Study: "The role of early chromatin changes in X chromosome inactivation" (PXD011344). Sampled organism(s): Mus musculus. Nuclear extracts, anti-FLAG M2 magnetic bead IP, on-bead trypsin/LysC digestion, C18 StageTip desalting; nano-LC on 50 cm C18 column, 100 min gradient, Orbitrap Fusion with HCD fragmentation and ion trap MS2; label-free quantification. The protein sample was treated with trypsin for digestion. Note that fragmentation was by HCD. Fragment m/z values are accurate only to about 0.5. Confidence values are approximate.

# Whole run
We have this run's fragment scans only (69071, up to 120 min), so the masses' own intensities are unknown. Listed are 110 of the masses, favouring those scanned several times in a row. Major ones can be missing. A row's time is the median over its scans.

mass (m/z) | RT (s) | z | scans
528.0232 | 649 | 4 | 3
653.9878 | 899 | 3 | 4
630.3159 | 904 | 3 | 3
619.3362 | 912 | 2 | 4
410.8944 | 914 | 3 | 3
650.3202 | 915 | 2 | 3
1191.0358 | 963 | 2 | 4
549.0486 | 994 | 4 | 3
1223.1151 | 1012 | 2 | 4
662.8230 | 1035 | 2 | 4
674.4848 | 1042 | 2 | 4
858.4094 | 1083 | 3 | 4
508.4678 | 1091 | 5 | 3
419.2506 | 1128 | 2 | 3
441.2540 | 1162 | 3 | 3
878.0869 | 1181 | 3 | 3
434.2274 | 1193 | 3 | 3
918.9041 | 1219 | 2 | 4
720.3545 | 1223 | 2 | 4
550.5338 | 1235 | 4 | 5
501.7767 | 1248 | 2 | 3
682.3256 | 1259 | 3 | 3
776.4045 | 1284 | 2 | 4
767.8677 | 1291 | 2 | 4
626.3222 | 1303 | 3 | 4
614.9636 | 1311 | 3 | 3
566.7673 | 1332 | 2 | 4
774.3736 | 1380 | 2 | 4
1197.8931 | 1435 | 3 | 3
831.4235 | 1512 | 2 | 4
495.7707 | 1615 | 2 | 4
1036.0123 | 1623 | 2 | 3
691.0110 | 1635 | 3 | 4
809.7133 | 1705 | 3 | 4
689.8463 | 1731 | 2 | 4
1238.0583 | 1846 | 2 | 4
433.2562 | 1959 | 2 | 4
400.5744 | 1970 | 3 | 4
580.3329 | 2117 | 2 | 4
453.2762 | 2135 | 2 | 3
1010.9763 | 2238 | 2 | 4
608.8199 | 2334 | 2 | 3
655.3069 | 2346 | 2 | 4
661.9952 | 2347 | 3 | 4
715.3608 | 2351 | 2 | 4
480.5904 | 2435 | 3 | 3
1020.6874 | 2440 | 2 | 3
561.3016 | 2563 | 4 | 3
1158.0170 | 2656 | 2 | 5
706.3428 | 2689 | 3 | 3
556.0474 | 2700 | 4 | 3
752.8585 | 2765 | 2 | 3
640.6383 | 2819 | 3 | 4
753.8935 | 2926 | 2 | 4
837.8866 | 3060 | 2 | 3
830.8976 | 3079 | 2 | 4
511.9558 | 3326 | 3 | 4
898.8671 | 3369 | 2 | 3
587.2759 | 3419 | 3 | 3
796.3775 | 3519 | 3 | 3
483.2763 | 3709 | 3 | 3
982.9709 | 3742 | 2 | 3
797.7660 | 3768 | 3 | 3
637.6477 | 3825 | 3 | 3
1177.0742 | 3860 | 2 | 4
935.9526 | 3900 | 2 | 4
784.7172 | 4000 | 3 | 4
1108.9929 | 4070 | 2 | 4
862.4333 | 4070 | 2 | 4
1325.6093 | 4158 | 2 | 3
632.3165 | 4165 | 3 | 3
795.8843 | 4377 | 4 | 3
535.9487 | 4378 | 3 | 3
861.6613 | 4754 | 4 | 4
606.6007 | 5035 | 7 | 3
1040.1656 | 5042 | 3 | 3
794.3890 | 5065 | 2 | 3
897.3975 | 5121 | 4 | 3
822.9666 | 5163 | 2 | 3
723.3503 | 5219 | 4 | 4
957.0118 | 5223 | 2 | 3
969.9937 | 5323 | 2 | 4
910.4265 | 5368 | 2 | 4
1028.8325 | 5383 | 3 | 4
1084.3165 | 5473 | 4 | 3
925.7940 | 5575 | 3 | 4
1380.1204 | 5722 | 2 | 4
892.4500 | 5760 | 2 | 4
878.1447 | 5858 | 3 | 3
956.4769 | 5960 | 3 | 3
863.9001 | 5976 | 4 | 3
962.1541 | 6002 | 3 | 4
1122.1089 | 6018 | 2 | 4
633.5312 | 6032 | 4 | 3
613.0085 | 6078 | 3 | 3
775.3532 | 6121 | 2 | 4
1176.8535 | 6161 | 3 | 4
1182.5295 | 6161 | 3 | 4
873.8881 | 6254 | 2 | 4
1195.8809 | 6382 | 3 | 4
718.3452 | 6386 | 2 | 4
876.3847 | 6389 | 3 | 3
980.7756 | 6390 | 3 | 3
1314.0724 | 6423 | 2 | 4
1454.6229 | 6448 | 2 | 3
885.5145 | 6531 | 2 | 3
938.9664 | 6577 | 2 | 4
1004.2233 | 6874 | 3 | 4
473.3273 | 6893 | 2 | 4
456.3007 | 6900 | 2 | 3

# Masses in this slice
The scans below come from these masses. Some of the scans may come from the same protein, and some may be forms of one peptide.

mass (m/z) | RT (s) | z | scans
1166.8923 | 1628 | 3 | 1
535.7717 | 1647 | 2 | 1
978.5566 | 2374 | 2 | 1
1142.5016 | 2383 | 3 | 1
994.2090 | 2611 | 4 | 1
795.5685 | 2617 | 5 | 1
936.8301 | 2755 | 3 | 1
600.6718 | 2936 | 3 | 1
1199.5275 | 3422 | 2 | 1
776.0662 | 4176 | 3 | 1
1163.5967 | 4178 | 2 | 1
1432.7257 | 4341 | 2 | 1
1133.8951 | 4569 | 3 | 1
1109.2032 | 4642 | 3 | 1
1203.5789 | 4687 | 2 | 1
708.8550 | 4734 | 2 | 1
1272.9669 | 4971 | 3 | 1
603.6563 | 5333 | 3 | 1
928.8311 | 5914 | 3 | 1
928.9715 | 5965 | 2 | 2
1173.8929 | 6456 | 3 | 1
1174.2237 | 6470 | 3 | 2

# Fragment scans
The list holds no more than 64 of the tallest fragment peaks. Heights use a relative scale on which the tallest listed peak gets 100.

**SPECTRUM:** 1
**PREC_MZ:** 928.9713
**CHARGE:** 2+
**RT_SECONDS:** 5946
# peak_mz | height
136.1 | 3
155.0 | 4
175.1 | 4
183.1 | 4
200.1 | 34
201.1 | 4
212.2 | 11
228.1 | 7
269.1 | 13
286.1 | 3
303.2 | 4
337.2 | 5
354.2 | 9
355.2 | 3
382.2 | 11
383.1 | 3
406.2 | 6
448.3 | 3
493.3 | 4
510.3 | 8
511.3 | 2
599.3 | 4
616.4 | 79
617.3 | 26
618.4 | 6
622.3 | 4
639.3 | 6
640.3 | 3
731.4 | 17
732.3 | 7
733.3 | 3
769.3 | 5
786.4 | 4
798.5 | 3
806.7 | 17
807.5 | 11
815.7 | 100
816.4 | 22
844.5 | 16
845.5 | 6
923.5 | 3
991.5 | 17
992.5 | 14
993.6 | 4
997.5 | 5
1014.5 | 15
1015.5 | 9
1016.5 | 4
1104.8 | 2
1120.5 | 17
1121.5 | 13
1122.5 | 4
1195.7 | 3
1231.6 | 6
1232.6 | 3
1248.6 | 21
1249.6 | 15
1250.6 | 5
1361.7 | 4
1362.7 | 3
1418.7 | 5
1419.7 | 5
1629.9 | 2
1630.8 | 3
Rank 1: NIPNGLQEFLDPLCQR
Conf.: confident, 99%
Source protein: Afadin (Afdn, Q9QZQ1)
Peak identities: 175.1 [y1]; 200.1 [a2]; 228.1 [b2]; 286.1 [y2-NH3]; 303.2 [y2]; 406.2 [y3]; 599.3 [y5-NH3]; 616.4 [y5]; 617.3 [y5 iso1]; 731.4 [y6]; 732.3 [y6 iso1]; 815.7 [y14++]; 844.5 [y7]; 845.5 [y7 iso1]; 991.5 [y8]; 992.5 [y8 iso1]; 1120.5 [y9]; 1121.5 [y9 iso1]; 1231.6 [y10-NH3]; 1232.6 [y10-NH3 iso1]; 1248.6 [y10]; 1249.6 [y10 iso1]; 1361.7 [y11]; 1362.7 [y11 iso1]; 1418.7 [y12]; 1629.9 [y14]

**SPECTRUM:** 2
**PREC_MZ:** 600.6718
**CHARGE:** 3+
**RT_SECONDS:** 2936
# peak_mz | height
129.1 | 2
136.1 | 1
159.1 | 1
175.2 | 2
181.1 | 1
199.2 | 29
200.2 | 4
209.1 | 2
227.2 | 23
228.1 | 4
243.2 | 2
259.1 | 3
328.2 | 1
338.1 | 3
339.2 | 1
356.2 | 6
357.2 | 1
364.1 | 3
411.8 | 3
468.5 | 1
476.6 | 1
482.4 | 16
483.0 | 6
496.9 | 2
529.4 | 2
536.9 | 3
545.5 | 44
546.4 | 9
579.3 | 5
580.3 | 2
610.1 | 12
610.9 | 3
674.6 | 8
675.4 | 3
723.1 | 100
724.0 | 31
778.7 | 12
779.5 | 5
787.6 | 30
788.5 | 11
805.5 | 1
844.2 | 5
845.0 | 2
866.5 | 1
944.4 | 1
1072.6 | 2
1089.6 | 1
Rank 1: LLEPEEPGLSRPPLPR
Conf.: confident, 99%
Source protein: Afadin (Afdn, Q9QZQ1)
Peak identities: 199.2 [a2]; 209.1 [b2-H2O]; 227.2 [b2]; 338.1 [b3-H2O]; 356.2 [b3]; 357.2 [b3 iso1]; 364.1 [y10+++]; 411.8 [y7++]; 482.4 [y4]; 496.9 [y9++]; 545.5 [y10++]; 579.3 [y5]; 580.3 [y5 iso1]; 610.1 [y11++]; 674.6 [y12++]; 723.1 [y13++]; 778.7 [y14-H2O++]; 787.6 [y14++]; 844.2 [y15++]; 1072.6 [y10-NH3]; 1089.6 [y10]

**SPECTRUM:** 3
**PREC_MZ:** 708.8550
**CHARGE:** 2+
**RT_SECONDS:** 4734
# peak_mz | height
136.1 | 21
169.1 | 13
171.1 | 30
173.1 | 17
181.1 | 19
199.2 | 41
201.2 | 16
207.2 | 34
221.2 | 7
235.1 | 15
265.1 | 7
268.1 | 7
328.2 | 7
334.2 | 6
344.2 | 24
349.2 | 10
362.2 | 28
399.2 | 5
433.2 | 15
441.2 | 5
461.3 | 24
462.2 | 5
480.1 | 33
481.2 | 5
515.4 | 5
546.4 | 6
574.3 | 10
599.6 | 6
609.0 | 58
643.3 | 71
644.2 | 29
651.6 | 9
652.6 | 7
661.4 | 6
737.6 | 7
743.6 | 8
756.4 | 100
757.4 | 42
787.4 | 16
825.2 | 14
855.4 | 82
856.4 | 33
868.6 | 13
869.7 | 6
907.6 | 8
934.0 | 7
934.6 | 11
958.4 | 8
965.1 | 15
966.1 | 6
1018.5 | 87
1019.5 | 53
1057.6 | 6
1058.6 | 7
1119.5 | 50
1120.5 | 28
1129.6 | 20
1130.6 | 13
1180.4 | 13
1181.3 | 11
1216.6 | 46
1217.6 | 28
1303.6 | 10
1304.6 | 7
Rank 1: LSPTYVLYMACR
Conf.: confident, 99%
Source protein: Afadin (Afdn, Q9QZQ1)
Peak identities: 136.1 [Imm-Y]; 173.1 [a2]; 201.2 [b2]; 349.2 [y3]; 399.2 [b4]; 480.1 [y4]; 481.2 [y4 iso1]; 609.0 [y10++]; 643.3 [y5]; 644.2 [y5 iso1]; 661.4 [b6]; 756.4 [y6]; 757.4 [y6 iso1]; 855.4 [y7]; 856.4 [y7 iso1]; 1018.5 [y8]; 1019.5 [y8 iso1]; 1119.5 [y9]; 1120.5 [y9 iso1]; 1216.6 [y10]; 1217.6 [y10 iso1]; 1303.6 [y11]; 1304.6 [y11 iso1]

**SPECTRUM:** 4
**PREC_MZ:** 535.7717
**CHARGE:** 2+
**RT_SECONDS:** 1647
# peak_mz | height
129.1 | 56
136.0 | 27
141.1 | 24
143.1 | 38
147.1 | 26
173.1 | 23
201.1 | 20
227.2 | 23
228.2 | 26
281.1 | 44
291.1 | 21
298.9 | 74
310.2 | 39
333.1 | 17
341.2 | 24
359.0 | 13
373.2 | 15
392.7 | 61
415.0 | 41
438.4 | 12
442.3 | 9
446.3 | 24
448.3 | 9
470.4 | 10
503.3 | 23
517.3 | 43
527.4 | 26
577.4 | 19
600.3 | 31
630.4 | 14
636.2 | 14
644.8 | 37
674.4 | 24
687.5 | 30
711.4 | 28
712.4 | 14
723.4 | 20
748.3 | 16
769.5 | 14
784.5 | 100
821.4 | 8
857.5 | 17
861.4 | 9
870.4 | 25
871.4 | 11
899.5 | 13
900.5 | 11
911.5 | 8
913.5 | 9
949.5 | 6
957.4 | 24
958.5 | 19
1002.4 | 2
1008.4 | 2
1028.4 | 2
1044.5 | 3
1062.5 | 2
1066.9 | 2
Rank 1: ISFSTSDVSK
Conf.: confident, 99%
Source protein: a variant or close relative of Unconventional myosin-IXb (Myo9b, Q9QY06)
Peak identities: 129.1 [y1-H2O]; 147.1 [y1]; 173.1 [a2]; 201.1 [b2]; 333.1 [y3]; 448.3 [y4]; 636.2 [y6]; 723.4 [y7]; 870.4 [y8]; 871.4 [y8 iso1]; 957.4 [y9]; 958.5 [y9 iso1]

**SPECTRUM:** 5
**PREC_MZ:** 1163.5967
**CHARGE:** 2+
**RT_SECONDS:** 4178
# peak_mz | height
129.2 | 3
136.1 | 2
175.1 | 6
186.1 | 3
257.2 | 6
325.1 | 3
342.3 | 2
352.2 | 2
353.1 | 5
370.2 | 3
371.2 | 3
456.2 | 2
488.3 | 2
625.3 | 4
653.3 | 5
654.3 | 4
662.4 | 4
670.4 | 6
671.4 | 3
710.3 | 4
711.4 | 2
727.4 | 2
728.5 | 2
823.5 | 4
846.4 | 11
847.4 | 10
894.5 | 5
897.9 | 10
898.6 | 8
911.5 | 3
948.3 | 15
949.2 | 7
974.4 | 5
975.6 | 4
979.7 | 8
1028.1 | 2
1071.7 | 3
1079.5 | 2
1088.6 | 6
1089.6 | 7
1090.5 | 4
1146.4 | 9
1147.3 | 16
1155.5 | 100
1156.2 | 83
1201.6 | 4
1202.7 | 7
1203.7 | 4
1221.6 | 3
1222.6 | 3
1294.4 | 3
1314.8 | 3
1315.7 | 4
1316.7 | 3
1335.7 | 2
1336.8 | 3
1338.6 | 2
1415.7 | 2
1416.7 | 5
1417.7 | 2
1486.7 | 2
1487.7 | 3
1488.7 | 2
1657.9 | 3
Rank 1: QGAIYHGLATLLNQPSPMMQR
Conf.: confident, 99%
Source protein: Afadin (Afdn, Q9QZQ1)
Peak identities: 136.1 [Imm-Y]; 175.1 [y1]; 186.1 [b2]; 257.2 [b3]; 342.3 [a4]; 352.2 [b4-H2O]; 353.1 [b4-NH3]; 370.2 [b4]; 653.3 [b6-NH3]; 662.4 [y5]; 670.4 [b6]; 671.4 [b6 iso1]; 710.3 [b7-NH3]; 711.4 [b7-NH3 iso1]; 727.4 [b7]; 823.5 [b8-NH3]; 846.4 [y7]; 894.5 [b9-NH3]; 897.9 [y16++]; 911.5 [b9]; 974.4 [y8]; 1088.6 [y9]; 1155.5 [precursor-NH3++]; 1201.6 [y10]; 1314.8 [y11]; 1335.7 [b13-NH3]; 1415.7 [y12]; 1486.7 [y13]; 1487.7 [y13 iso1]

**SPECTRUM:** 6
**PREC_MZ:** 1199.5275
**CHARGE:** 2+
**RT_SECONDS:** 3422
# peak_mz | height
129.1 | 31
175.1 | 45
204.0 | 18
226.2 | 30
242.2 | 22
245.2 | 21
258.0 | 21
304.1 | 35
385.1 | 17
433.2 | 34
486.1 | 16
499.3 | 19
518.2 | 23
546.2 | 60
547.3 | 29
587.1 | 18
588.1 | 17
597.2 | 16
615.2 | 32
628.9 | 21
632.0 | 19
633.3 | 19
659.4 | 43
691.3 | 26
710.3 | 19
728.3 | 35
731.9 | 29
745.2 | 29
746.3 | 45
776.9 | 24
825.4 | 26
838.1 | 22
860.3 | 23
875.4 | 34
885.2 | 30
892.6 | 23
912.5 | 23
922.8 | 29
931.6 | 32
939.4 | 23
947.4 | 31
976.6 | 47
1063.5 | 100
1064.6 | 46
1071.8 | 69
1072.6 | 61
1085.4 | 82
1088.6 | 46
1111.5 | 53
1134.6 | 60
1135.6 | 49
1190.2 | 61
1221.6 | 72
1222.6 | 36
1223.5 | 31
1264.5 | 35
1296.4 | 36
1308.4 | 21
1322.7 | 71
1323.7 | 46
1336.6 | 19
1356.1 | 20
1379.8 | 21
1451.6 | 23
Rank 1: GSDEENLDSETSASTESLLEER
Conf.: confident, 99%
Source protein: Unconventional myosin-IXb (Myo9b, Q9QY06)
Peak identities: 175.1 [y1]; 242.2 [b3-H2O]; 304.1 [y2]; 433.2 [y3]; 518.2 [b5]; 546.2 [y4]; 547.3 [y4 iso1]; 615.2 [b6-NH3]; 659.4 [y5]; 745.2 [b7]; 746.3 [y6]; 860.3 [b8]; 875.4 [y7]; 947.4 [b9]; 976.6 [y8]; 1063.5 [y9]; 1064.6 [y9 iso1]; 1134.6 [y10]; 1135.6 [y10 iso1]; 1190.2 [precursor-H2O++]; 1221.6 [y11]; 1222.6 [y11 iso1]; 1264.5 [b12]; 1322.7 [y12]; 1323.7 [y12 iso1]; 1451.6 [y13]

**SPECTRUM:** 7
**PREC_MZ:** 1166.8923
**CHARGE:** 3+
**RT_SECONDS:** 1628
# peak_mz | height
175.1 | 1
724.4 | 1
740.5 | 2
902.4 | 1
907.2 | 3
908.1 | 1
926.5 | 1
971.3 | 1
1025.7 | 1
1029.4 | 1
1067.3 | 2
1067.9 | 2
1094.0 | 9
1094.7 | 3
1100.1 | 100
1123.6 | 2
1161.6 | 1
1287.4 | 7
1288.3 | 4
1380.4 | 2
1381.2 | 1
Rank 1: MAPPQSQWPNYEEKPHVHTESNHSSIAIQR
Conf.: possible, 60%
Source protein: Afadin (Afdn, Q9QZQ1), if the peptide is right
Peak identities: 907.2 [y16++]; 926.5 [b8]; 1094.0 [y28-H2O+++ or y28-NH3+++]; 1094.7 [y10-H2O]; 1100.1 [y19++]; 1287.4 [y22++]; 1380.4 [y23++]

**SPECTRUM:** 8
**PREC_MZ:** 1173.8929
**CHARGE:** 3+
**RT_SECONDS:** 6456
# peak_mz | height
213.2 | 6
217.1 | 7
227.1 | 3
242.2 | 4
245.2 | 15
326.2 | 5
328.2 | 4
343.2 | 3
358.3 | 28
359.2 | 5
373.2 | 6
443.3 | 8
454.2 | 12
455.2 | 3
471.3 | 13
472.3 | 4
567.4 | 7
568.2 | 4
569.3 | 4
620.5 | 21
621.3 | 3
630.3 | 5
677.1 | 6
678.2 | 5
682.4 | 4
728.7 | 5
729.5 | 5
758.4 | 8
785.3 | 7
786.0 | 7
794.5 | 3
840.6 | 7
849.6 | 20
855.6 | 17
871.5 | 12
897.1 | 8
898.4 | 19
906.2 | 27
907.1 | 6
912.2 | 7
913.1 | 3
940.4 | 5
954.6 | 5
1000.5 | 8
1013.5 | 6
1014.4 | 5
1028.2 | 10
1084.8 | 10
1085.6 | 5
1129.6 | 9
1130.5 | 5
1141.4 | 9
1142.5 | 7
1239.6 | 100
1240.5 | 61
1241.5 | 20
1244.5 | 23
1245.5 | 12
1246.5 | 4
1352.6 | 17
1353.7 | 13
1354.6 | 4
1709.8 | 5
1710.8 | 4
Rank 1: SDGRDVQLEEDPDLQLPFLLPEDGYSCDVVR
Conf.: confident, 99%
Source protein: Afadin (Afdn, Q9QZQ1)
Peak identities: 242.2 [b3-H2O]; 373.2 [y3]; 471.3 [y4-NH3]; 472.3 [y4-NH3 iso1]; 620.5 [y11++]; 630.3 [b6]; 677.1 [y12++]; 758.4 [b7]; 840.6 [b15-H2O++]; 849.6 [b15++]; 855.6 [y15++]; 871.5 [b8]; 897.1 [b16-H2O++]; 898.4 [y8]; 906.2 [b16++]; 912.2 [y16++]; 954.6 [b17++]; 1000.5 [b9]; 1013.5 [y9]; 1014.4 [y9 iso1]; 1028.2 [b18++]; 1084.8 [b19++]; 1129.6 [b10 or y20-H2O++]; 1141.4 [b20++]; 1239.6 [y11]; 1240.5 [y11 iso1]; 1244.5 [b11]; 1245.5 [b11 iso1]; 1352.6 [y12]; 1353.7 [y12 iso1]; 1709.8 [y15]; 1710.8 [y15 iso1]

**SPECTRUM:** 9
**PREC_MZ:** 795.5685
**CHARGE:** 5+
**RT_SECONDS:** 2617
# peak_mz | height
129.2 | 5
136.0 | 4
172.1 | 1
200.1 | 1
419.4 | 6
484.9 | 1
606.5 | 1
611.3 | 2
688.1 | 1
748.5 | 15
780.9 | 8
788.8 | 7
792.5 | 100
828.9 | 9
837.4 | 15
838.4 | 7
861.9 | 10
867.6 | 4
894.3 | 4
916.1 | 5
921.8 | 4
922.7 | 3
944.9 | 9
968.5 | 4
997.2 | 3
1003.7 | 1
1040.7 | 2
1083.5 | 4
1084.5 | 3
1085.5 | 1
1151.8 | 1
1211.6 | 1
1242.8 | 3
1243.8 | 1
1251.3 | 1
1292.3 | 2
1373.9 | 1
Rank 1: QASDKEERPSQGDDSENSRLAAEVYKDMPETSFTR
Conf.: probable, 90%
Source protein: Afadin (Afdn, Q9QZQ1)
Peak identities: 136.0 [Imm-Y]; 419.4 [y7++]; 611.3 [y5]; 837.4 [y7]; 838.4 [y7 iso1]; 861.9 [b24-NH3+++ or b24-H2O+++]; 867.6 [b24+++]; 921.8 [b25+++]; 968.5 [y8]; 1083.5 [y9]; 1084.5 [y9 iso1]; 1211.6 [y10]

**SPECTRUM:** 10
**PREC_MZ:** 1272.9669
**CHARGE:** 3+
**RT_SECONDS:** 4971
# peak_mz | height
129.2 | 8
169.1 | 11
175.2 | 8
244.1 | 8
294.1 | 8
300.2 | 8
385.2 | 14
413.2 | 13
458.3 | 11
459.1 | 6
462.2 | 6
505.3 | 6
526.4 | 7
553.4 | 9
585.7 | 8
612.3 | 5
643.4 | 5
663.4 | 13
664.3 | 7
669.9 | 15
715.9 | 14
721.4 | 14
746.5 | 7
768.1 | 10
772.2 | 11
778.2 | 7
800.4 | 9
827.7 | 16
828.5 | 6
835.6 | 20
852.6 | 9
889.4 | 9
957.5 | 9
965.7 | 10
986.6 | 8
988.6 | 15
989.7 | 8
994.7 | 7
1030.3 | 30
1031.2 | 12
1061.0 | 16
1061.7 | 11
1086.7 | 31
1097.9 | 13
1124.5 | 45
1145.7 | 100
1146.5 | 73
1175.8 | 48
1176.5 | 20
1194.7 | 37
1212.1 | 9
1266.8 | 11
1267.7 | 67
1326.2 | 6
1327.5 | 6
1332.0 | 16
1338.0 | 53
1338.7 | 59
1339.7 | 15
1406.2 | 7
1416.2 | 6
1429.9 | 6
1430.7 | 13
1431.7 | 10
Rank 1: LADIIHHWNANRLDLFEISQPTEDLEFHGVMR
Conf.: confident, 99%
Source protein: Afadin (Afdn, Q9QZQ1)
Peak identities: 175.2 [y1]; 300.2 [b3]; 385.2 [a4]; 413.2 [b4]; 462.2 [y4]; 526.4 [b5]; 643.4 [b11++]; 663.4 [b6]; 664.3 [b6 iso1]; 715.9 [y12++]; 721.4 [b12++]; 746.5 [y6]; 778.2 [b13++]; 800.4 [b7]; 835.6 [b14++]; 965.7 [b16++]; 986.6 [b8]; 988.6 [y8]; 989.7 [y8 iso1]; 1030.3 [b17++]; 1086.7 [b18++]; 1097.9 [y27+++]; 1266.8 [y21++]; 1406.2 [b24-H2O++]; 1416.2 [y24++]; 1430.7 [y12]; 1431.7 [y12 iso1]

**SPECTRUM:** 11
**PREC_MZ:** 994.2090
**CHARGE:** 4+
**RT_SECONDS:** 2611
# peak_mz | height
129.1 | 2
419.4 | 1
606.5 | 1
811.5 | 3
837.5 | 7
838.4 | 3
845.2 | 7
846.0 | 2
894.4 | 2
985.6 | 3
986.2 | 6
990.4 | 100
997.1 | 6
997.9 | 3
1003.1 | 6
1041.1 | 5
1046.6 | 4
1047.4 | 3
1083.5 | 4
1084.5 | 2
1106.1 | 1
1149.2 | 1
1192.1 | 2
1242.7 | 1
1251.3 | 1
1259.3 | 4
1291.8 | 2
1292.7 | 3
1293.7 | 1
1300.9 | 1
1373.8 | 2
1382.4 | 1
Rank 1: QASDKEERPSQGDDSENSRLAAEVYKDMPETSFTR
Conf.: probable, 90%
Source protein: Afadin (Afdn, Q9QZQ1)
Peak identities: 811.5 [y21+++]; 837.5 [y7]; 838.4 [y7 iso1]; 1003.1 [b27+++]; 1046.6 [b28+++]; 1083.5 [y9]; 1084.5 [y9 iso1]; 1259.3 [y33+++]; 1291.8 [b24-H2O++]

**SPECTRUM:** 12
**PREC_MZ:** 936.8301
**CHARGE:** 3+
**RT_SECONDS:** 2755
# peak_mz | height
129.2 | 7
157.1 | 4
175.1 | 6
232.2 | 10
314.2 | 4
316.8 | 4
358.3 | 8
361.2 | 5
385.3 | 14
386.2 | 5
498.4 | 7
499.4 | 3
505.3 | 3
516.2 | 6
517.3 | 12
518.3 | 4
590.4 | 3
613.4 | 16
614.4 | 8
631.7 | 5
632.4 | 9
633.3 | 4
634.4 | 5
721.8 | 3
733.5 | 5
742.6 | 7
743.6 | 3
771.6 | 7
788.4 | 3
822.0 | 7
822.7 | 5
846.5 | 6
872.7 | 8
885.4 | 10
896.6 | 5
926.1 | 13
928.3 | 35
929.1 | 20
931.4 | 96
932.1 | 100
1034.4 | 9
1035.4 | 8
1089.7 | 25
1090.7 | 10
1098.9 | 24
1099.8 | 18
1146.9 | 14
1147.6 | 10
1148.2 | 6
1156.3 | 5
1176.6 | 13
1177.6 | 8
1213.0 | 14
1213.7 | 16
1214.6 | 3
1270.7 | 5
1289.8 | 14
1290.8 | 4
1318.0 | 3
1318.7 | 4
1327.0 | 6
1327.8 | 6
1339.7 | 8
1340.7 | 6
Rank 1: RLDIDEKPLVVQLNWNKDDREGR
Conf.: confident, 99%
Source protein: Afadin (Afdn, Q9QZQ1)
Peak identities: 129.2 [a1]; 157.1 [y1-H2O]; 175.1 [y1]; 232.2 [y2]; 316.8 [y5++]; 361.2 [y3]; 385.3 [b3]; 386.2 [b3 iso1]; 498.4 [b4]; 517.3 [y4]; 518.3 [y4 iso1]; 590.4 [b10++]; 613.4 [b5]; 632.4 [y5]; 633.3 [y5 iso1]; 1034.4 [y17++]; 1098.9 [y18++]; 1146.9 [b19++]; 1147.6 [y19-NH3++ or y19-H2O++]; 1156.3 [y19++]; 1213.0 [y20++]; 1327.0 [y22++]

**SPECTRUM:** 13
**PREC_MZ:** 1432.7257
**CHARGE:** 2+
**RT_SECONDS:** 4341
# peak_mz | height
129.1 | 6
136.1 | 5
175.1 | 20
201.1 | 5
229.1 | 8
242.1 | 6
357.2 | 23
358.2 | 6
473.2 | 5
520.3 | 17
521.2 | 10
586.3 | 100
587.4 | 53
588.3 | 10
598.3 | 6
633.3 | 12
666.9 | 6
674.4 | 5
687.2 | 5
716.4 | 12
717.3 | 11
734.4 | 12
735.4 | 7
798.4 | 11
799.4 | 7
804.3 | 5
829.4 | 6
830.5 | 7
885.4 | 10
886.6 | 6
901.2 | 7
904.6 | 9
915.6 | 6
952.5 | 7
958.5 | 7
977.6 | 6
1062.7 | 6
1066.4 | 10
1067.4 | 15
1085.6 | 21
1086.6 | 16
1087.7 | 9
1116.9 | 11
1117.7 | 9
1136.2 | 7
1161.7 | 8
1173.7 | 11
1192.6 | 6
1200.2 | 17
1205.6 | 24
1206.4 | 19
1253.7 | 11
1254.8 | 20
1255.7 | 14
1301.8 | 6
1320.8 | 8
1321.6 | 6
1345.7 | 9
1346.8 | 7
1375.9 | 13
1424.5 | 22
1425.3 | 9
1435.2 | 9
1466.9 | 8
Rank 1: DLQYITISKEELSSGDSLSPDPWKR
Conf.: confident, 99%
Source protein: Afadin (Afdn, Q9QZQ1)
Peak identities: 136.1 [Imm-Y]; 175.1 [y1]; 201.1 [a2]; 229.1 [b2]; 357.2 [b3]; 358.2 [b3 iso1]; 520.3 [b4]; 586.3 [y4]; 633.3 [b5]; 716.4 [b6-H2O or y13++]; 734.4 [b6]; 735.4 [b6 iso1]; 798.4 [y6]; 829.4 [b7-H2O]; 830.5 [b7-NH3]; 885.4 [y7]; 886.6 [y7 iso1]; 1062.7 [b9]; 1085.6 [y9]; 1086.6 [y9 iso1]; 1254.8 [y22++]; 1320.8 [b11]; 1321.6 [b11 iso1]; 1345.7 [b24++]; 1424.5 [precursor-NH3++]

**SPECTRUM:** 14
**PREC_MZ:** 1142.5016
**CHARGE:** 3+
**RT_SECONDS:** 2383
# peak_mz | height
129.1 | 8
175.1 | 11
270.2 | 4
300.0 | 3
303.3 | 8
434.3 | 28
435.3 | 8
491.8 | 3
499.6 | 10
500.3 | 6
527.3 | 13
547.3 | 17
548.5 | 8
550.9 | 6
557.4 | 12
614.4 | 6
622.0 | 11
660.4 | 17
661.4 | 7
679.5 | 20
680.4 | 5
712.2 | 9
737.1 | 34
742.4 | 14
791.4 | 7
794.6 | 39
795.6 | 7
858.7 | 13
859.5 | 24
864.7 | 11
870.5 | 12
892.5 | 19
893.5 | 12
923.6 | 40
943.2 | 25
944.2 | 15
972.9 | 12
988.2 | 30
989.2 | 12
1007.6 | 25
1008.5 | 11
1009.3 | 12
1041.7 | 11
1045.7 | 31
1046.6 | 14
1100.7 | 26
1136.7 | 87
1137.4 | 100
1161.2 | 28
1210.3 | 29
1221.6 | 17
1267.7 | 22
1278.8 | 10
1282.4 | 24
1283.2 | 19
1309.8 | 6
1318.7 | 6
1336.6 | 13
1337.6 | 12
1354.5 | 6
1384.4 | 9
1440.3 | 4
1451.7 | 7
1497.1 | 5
Rank 1: RLQESKQKDEDDDEEEDDDVDTMLIMQR
Conf.: confident, 99%
Source protein: Afadin (Afdn, Q9QZQ1)
Peak identities: 129.1 [a1]; 175.1 [y1]; 270.2 [b2]; 303.3 [y2]; 434.3 [y3]; 435.3 [y3 iso1]; 500.3 [b8++]; 527.3 [b4]; 547.3 [y4]; 557.4 [b9++]; 614.4 [b5]; 622.0 [b10++]; 660.4 [y5]; 661.4 [y5 iso1]; 679.5 [b11++]; 737.1 [b12++]; 742.4 [b6]; 791.4 [y6]; 794.6 [b13++]; 858.7 [b14++]; 870.5 [b7]; 892.5 [y7]; 893.5 [y7 iso1]; 923.6 [b15++]; 988.2 [b16++]; 1007.6 [y8]; 1008.5 [y8 iso1]; 1045.7 [b17++]; 1136.7 [precursor-H2O+++]; 1210.3 [b20++]; 1221.6 [y10]; 1267.7 [b21++]; 1278.8 [y21++]; 1318.7 [y11-H2O]; 1336.6 [y11]; 1337.6 [y11 iso1]; 1440.3 [b24++]; 1451.7 [y12]

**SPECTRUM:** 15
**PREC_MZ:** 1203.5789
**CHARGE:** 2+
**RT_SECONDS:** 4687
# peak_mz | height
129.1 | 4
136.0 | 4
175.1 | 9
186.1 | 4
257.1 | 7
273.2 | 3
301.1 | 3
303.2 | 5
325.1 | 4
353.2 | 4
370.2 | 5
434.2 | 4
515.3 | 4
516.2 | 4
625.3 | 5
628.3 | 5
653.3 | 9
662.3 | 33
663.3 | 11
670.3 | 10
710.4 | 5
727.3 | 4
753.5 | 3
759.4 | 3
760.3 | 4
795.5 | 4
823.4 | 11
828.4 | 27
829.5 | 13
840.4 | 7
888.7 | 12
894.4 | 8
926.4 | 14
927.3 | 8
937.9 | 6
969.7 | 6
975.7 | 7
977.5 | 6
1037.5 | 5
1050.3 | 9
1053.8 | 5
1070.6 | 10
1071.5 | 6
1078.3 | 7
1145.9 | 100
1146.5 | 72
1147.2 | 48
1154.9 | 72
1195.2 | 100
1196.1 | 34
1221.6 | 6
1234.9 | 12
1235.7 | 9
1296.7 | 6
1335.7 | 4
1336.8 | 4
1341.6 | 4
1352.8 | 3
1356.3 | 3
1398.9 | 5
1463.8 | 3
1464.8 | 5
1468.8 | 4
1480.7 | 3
Compared with scan 5, the neutral mass is about 79.96 Da heavier. Shared peaks include scan 5's b2, b3, b4, b6, b7, y1 and y5. Shifted by that mass: scan 5's y7 to 926.4.
Rank 1: QGAIYHGLATLLNQPS(ph)PMMQR
Conf.: confident, 98%
Source protein: Afadin (Afdn, Q9QZQ1)
Peak identities: 136.0 [Imm-Y]; 175.1 [y1]; 186.1 [b2]; 257.1 [b3]; 303.2 [y2]; 353.2 [b4-NH3]; 370.2 [b4]; 434.2 [y3]; 515.3 [b5-H2O]; 516.2 [b5-NH3]; 653.3 [b6-NH3]; 662.3 [y5]; 663.3 [y5 iso1]; 670.3 [b6]; 710.4 [b7-NH3]; 727.3 [b7]; 823.4 [b8-NH3]; 828.4 [y7-H3PO4]; 829.5 [y7-H3PO4 iso1]; 840.4 [b8]; 888.7 [y16-H3PO4++]; 894.4 [b9-NH3]; 926.4 [y7]; 927.3 [y7 iso1]; 1070.6 [y9-H3PO4]; 1071.5 [y9-H3PO4 iso1]; 1154.9 [precursor-H3PO4++]; 1221.6 [b12-NH3]; 1296.7 [y11-H3PO4]; 1335.7 [b13-NH3]; 1336.8 [b13-NH3 iso1]; 1352.8 [b13]; 1463.8 [b14-NH3]; 1468.8 [y13-H3PO4]; 1480.7 [b14]

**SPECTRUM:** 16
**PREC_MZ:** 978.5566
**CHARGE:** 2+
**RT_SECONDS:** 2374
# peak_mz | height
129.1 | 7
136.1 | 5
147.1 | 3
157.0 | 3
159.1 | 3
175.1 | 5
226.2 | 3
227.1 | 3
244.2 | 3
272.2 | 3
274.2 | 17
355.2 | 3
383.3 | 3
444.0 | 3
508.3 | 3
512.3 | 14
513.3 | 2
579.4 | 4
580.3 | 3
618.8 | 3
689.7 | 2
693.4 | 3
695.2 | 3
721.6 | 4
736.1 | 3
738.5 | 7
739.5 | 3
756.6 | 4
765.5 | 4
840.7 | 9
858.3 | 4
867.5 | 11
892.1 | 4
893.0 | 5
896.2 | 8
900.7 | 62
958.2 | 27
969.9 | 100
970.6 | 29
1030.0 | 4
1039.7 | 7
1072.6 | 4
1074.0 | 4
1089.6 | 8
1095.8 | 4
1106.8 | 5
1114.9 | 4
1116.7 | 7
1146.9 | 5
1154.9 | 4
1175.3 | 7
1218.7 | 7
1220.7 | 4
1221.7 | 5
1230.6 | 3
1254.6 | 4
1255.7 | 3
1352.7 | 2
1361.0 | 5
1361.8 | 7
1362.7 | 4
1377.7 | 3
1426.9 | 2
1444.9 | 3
Relative to scan 2, the neutral mass is about 156.11 Da heavier. The peaks in common include that scan's y5. Moved by the same mass: that scan's b2 to 383.3 (b3 here), b3 to 512.3 (b4 here).
Rank 1: RLLEPEEPGLSRPPLPR
Conf.: confident, 99%
Source protein: Afadin (Afdn, Q9QZQ1)
Peak identities: 129.1 [a1]; 157.0 [y1-H2O]; 175.1 [y1]; 272.2 [y2]; 355.2 [a3]; 383.3 [b3]; 512.3 [b4]; 513.3 [b4 iso1]; 579.4 [y5]; 738.5 [b6]; 739.5 [b6 iso1]; 867.5 [b7]; 900.7 [y16++]; 969.9 [precursor-H2O++]; 1072.6 [y10-NH3]; 1116.7 [b10-H2O]; 1218.7 [y11]; 1221.7 [b11]; 1377.7 [b12]; 1426.9 [y13-H2O]; 1444.9 [y13]

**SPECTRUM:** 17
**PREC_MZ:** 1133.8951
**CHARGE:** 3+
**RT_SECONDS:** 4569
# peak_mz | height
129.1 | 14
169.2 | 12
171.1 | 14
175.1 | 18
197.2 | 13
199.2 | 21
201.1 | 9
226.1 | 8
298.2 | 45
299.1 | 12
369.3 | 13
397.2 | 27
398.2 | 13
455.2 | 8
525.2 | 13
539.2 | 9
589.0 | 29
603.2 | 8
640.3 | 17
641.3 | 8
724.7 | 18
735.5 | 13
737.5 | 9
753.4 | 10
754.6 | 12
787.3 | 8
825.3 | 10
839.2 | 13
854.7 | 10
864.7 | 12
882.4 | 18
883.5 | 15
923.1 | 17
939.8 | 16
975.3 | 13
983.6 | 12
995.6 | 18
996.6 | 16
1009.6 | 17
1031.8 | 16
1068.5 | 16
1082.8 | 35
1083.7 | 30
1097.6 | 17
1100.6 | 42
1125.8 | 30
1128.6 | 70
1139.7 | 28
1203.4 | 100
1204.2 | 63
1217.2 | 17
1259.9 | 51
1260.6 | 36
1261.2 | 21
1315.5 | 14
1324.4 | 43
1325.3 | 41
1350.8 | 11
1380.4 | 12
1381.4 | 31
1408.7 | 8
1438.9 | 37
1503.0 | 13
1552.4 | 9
Rank 1: TPVVQDLELGALSEEAAGGDEDREKEILMER
Conf.: probable, 90%
Source protein: Unconventional myosin-IXb (Myo9b, Q9QY06)
Peak identities: 171.1 [a2]; 175.1 [y1]; 199.2 [b2]; 298.2 [b3]; 369.3 [a4]; 397.2 [b4]; 525.2 [b5]; 640.3 [b6]; 641.3 [b6 iso1]; 724.7 [y11++]; 735.5 [b7-H2O]; 753.4 [b7]; 882.4 [b8]; 995.6 [b9]; 1082.8 [y19++]; 1100.6 [y30+++]; 1203.4 [y22++]; 1259.9 [y23++]; 1324.4 [y24++]

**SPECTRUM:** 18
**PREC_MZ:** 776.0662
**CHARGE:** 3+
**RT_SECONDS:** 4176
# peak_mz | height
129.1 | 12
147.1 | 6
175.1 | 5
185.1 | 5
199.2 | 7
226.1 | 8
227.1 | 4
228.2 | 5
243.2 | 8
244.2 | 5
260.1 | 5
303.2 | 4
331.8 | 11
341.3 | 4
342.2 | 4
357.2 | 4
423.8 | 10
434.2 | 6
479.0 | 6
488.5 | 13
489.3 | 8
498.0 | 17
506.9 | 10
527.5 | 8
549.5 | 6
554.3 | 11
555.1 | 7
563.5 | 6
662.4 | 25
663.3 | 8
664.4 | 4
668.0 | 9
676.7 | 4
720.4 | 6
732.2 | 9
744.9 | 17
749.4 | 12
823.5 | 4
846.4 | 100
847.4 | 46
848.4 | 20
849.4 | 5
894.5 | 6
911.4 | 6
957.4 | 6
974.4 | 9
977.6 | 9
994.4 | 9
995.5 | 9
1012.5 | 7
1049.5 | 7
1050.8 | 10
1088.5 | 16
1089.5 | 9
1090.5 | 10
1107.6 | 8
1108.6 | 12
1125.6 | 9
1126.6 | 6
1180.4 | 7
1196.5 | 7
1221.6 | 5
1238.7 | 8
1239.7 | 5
Same neutral mass as scan 5, at another charge and at about the same time. The peaks in common include that scan's b9, y1, y5, y7, y8 and y9.
Rank 1: QGAIYHGLATLLNQPSPMMQR
Conf.: confident, 99%
Source protein: Afadin (Afdn, Q9QZQ1)
Peak identities: 129.1 [b3++]; 175.1 [y1]; 303.2 [y2]; 331.8 [y5++]; 423.8 [y7++]; 434.2 [y3]; 498.0 [b10-H2O++]; 506.9 [b10++]; 554.3 [b11-H2O++]; 563.5 [b11++]; 662.4 [y5]; 663.3 [y5 iso1]; 668.0 [b13-H2O++]; 749.4 [y6]; 823.5 [b8-NH3]; 846.4 [y7]; 847.4 [y7 iso1]; 894.5 [b9-NH3]; 911.4 [b9]; 957.4 [y8-NH3]; 974.4 [y8]; 994.4 [b10-H2O]; 1088.5 [y9]; 1089.5 [y9 iso1]; 1090.5 [y20-H2O++]; 1107.6 [b11-H2O]; 1108.6 [b11-NH3]; 1125.6 [b11]; 1126.6 [b11 iso1]; 1221.6 [b12-NH3]; 1238.7 [b12]; 1239.7 [b12 iso1]

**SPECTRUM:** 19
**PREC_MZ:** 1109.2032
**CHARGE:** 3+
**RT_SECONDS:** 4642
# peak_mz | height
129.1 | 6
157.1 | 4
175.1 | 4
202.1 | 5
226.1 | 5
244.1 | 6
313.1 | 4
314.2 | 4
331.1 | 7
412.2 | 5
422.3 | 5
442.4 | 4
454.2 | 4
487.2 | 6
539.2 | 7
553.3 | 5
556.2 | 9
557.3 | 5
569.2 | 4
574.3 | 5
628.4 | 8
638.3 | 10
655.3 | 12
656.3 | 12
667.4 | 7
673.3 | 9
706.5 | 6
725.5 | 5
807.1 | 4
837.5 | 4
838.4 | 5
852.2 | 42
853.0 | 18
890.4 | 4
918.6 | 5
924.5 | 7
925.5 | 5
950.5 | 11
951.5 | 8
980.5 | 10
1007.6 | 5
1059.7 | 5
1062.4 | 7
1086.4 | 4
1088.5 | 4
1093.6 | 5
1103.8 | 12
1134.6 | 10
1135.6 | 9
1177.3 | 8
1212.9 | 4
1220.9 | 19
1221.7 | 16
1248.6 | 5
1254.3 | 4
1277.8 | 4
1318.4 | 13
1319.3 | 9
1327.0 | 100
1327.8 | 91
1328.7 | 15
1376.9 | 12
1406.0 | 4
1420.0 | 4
Rank 1: GVSNESVPDSPARTPQPPEMNPLSAVNMFQK isolated at M+1
Conf.: possible, 60%
Could also be: GVSNESVPDSPARTPQ(deam)PPEMNPLSAVNMFQK [unlikely, 20%]
Source protein: a variant or close relative of GAS2-like protein 3 (Gas2l3, Q3UWW6), if the peptide is right
Peak identities (best match): 157.1 [b2]; 226.1 [b3-H2O]; 244.1 [b3]; 422.3 [y3]; 487.2 [b5]; 553.3 [y4]; 556.2 [b6-H2O]; 574.3 [b6]; 655.3 [b7-H2O]; 667.4 [y5]; 673.3 [b7]; 837.5 [y7]; 852.2 [y15++]; 924.5 [y8]; 925.5 [y8 iso1]; 1134.6 [y10]; 1135.6 [y10 iso1]; 1177.3 [y21++]; 1220.9 [y22++]; 1248.6 [y11]; 1327.0 [y24++]; 1420.0 [y26++]

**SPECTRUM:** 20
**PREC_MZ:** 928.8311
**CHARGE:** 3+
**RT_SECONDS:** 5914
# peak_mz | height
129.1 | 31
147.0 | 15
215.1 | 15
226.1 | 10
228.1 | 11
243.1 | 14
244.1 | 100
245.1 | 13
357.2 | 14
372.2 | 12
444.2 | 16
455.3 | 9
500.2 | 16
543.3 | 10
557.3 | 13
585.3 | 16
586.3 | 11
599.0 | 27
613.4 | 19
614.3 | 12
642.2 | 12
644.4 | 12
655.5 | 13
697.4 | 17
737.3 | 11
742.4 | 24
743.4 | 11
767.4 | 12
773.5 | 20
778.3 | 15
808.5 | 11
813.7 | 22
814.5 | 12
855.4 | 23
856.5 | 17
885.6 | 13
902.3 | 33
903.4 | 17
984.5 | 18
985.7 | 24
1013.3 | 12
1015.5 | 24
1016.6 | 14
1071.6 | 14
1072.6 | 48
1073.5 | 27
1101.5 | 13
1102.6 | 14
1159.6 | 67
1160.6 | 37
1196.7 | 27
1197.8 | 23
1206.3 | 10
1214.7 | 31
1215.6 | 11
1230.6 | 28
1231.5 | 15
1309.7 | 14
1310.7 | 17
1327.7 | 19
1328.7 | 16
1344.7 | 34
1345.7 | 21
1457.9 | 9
Rank 1: LEKEIELEETLLNASGLEESISIPK
Conf.: confident, 99%
Source protein: GAS2-like protein 3 (Gas2l3, Q3UWW6)
Peak identities: 129.1 [y1-H2O]; 147.0 [y1]; 215.1 [a2]; 226.1 [y2-H2O or b2-NH3]; 243.1 [b2]; 244.1 [y2]; 357.2 [y3]; 444.2 [y4]; 500.2 [b4]; 557.3 [y5]; 585.3 [a5]; 613.4 [b5]; 644.4 [y6]; 742.4 [b6]; 743.4 [b6 iso1]; 773.5 [y7]; 813.7 [b14++]; 855.4 [b7]; 885.6 [b16++]; 902.3 [y8]; 903.4 [y8 iso1]; 984.5 [b8]; 1015.5 [y9]; 1016.6 [y9 iso1]; 1072.6 [y10]; 1073.5 [y10 iso1]; 1159.6 [y11]; 1160.6 [y11 iso1]; 1196.7 [b10-H2O]; 1197.8 [b10-H2O iso1]; 1214.7 [b22++]; 1230.6 [y12]; 1231.5 [y12 iso1]; 1309.7 [b11-H2O]; 1310.7 [b11-NH3 or b24-H2O++]; 1327.7 [b11]; 1328.7 [b11 iso1]; 1344.7 [y13]; 1345.7 [y13 iso1]; 1457.9 [y14]

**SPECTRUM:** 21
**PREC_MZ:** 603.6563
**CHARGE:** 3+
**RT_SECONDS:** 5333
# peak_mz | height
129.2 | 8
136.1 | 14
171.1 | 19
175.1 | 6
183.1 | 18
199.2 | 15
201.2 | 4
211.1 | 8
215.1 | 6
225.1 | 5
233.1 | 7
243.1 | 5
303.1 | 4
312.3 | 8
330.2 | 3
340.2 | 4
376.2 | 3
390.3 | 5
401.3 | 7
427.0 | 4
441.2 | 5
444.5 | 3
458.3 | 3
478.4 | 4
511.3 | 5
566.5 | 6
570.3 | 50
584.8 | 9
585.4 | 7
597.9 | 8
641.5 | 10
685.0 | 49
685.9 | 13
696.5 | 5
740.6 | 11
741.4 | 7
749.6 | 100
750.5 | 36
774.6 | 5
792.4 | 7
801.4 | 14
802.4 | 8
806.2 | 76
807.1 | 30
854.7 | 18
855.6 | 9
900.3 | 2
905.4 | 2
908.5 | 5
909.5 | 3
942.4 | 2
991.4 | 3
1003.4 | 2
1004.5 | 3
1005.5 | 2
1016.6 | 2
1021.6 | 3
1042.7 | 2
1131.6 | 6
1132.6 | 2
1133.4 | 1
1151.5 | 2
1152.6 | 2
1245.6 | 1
Rank 1: TPIESLFIEATERFR
Conf.: confident, 99%
Source protein: Unconventional myosin-IXb (Myo9b, Q9QY06)
Peak identities: 171.1 [a2]; 175.1 [y1]; 199.2 [b2]; 312.3 [b3]; 441.2 [b4]; 478.4 [y3]; 570.3 [y14+++]; 584.8 [y9++]; 597.9 [precursor-H2O+++]; 641.5 [b6 or y10++]; 685.0 [y11++]; 740.6 [y12-H2O++]; 749.6 [y12++]; 806.2 [y13++]; 854.7 [y14++]; 908.5 [y7]; 909.5 [y7 iso1]; 1021.6 [y8]

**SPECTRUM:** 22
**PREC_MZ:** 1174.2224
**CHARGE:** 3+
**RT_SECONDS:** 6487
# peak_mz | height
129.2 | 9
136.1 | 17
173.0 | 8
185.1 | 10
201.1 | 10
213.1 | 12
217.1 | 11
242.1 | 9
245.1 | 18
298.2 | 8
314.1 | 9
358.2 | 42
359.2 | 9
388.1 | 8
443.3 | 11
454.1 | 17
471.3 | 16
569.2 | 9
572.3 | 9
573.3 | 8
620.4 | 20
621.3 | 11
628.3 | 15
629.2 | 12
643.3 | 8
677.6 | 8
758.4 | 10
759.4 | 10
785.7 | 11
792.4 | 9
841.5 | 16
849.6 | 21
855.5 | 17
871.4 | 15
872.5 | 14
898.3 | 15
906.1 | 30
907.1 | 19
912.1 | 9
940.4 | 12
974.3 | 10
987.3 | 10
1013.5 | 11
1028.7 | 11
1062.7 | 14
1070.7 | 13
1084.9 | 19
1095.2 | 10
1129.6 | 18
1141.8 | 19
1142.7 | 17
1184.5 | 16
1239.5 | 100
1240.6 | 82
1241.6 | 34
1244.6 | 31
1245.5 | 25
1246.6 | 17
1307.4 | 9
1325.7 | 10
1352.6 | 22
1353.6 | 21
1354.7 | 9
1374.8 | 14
Relative to scan 8, the neutral mass is about 0.99 Da heavier. Shared peaks include scan 8's b20++, y8, y9, y11, y11++, y12, y15++ and y16++.
Rank 1: SDGRDVQLEEDPDLQ(deam)LPFLLPEDGYSCDVVR
Conf.: possible, 55%
Could also be: SDGRDVQLEEDPDLQLPFLLPEDGYSCDVVR isolated at M+1 [unlikely, 35%]
Source protein: Afadin (Afdn, Q9QZQ1)
Peak identities (best match): 136.1 [Imm-Y]; 185.1 [b2-H2O]; 242.1 [b3-H2O]; 471.3 [y4-NH3]; 620.4 [y11++]; 758.4 [b7]; 785.7 [b14++]; 841.5 [y7]; 855.5 [y15++]; 871.4 [b8]; 898.3 [y8]; 912.1 [y16++]; 1013.5 [y9]; 1028.7 [b18++]; 1129.6 [b10]; 1141.8 [b20++]; 1239.5 [y11]; 1240.6 [y11 iso1]; 1244.6 [b11]; 1245.5 [b11 iso1]; 1325.7 [y23++]; 1352.6 [y12]; 1353.6 [y12 iso1]

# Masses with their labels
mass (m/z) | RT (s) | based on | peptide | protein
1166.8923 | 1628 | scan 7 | MAPPQSQWPNYEEKPHVHTESNHSSIAIQR (uncertain) | Afdn, if the peptide is right
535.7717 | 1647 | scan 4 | ISFSTSDVSK | a variant or close relative of Myo9b
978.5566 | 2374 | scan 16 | RLLEPEEPGLSRPPLPR | Afdn
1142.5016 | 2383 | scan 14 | RLQESKQKDEDDDEEEDDDVDTMLIMQR | Afdn
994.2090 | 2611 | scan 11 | QASDKEERPSQGDDSENSRLAAEVYKDMPETSFTR | Afdn
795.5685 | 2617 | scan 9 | QASDKEERPSQGDDSENSRLAAEVYKDMPETSFTR | Afdn
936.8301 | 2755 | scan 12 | RLDIDEKPLVVQLNWNKDDREGR | Afdn
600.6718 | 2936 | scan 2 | LLEPEEPGLSRPPLPR | Afdn
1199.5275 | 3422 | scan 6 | GSDEENLDSETSASTESLLEER | Myo9b
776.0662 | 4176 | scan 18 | QGAIYHGLATLLNQPSPMMQR | Afdn
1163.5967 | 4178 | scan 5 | QGAIYHGLATLLNQPSPMMQR | Afdn
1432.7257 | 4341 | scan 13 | DLQYITISKEELSSGDSLSPDPWKR | Afdn
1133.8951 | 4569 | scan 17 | TPVVQDLELGALSEEAAGGDEDREKEILMER | Myo9b
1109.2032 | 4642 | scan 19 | GVSNESVPDSPARTPQPPEMNPLSAVNMFQK isolated at M+1 (uncertain) | a variant or close relative of Gas2l3, if the peptide is right
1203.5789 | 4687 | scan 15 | QGAIYHGLATLLNQPS(ph)PMMQR | Afdn
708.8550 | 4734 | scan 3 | LSPTYVLYMACR | Afdn
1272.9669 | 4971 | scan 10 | LADIIHHWNANRLDLFEISQPTEDLEFHGVMR | Afdn
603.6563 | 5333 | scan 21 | TPIESLFIEATERFR | Myo9b
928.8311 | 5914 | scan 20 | LEKEIELEETLLNASGLEESISIPK | Gas2l3
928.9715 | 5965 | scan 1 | NIPNGLQEFLDPLCQR | Afdn
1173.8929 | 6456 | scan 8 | SDGRDVQLEEDPDLQLPFLLPEDGYSCDVVR | Afdn
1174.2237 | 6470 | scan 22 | SDGRDVQLEEDPDLQ(deam)LPFLLPEDGYSCDVVR (uncertain) | Afdn

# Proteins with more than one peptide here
- Scans 1, 2, 3, 5, 8, 9, 10, 11, 12, 13, 14, 15, 16, 18 and 22: 11 peptides of Afadin (Afdn, Q9QZQ1). These scans cover residues 13-44, 103-125, 179-213, 632-643, 916-962, 1092-1112, 1492-1516, 1567-1594 and 1672-1688 of its 1820 residues. Scan 7 may belong here too.
- Scans 4, 6, 17 and 21: 4 peptides of Unconventional myosin-IXb (Myo9b, Q9QY06) or of its close relatives.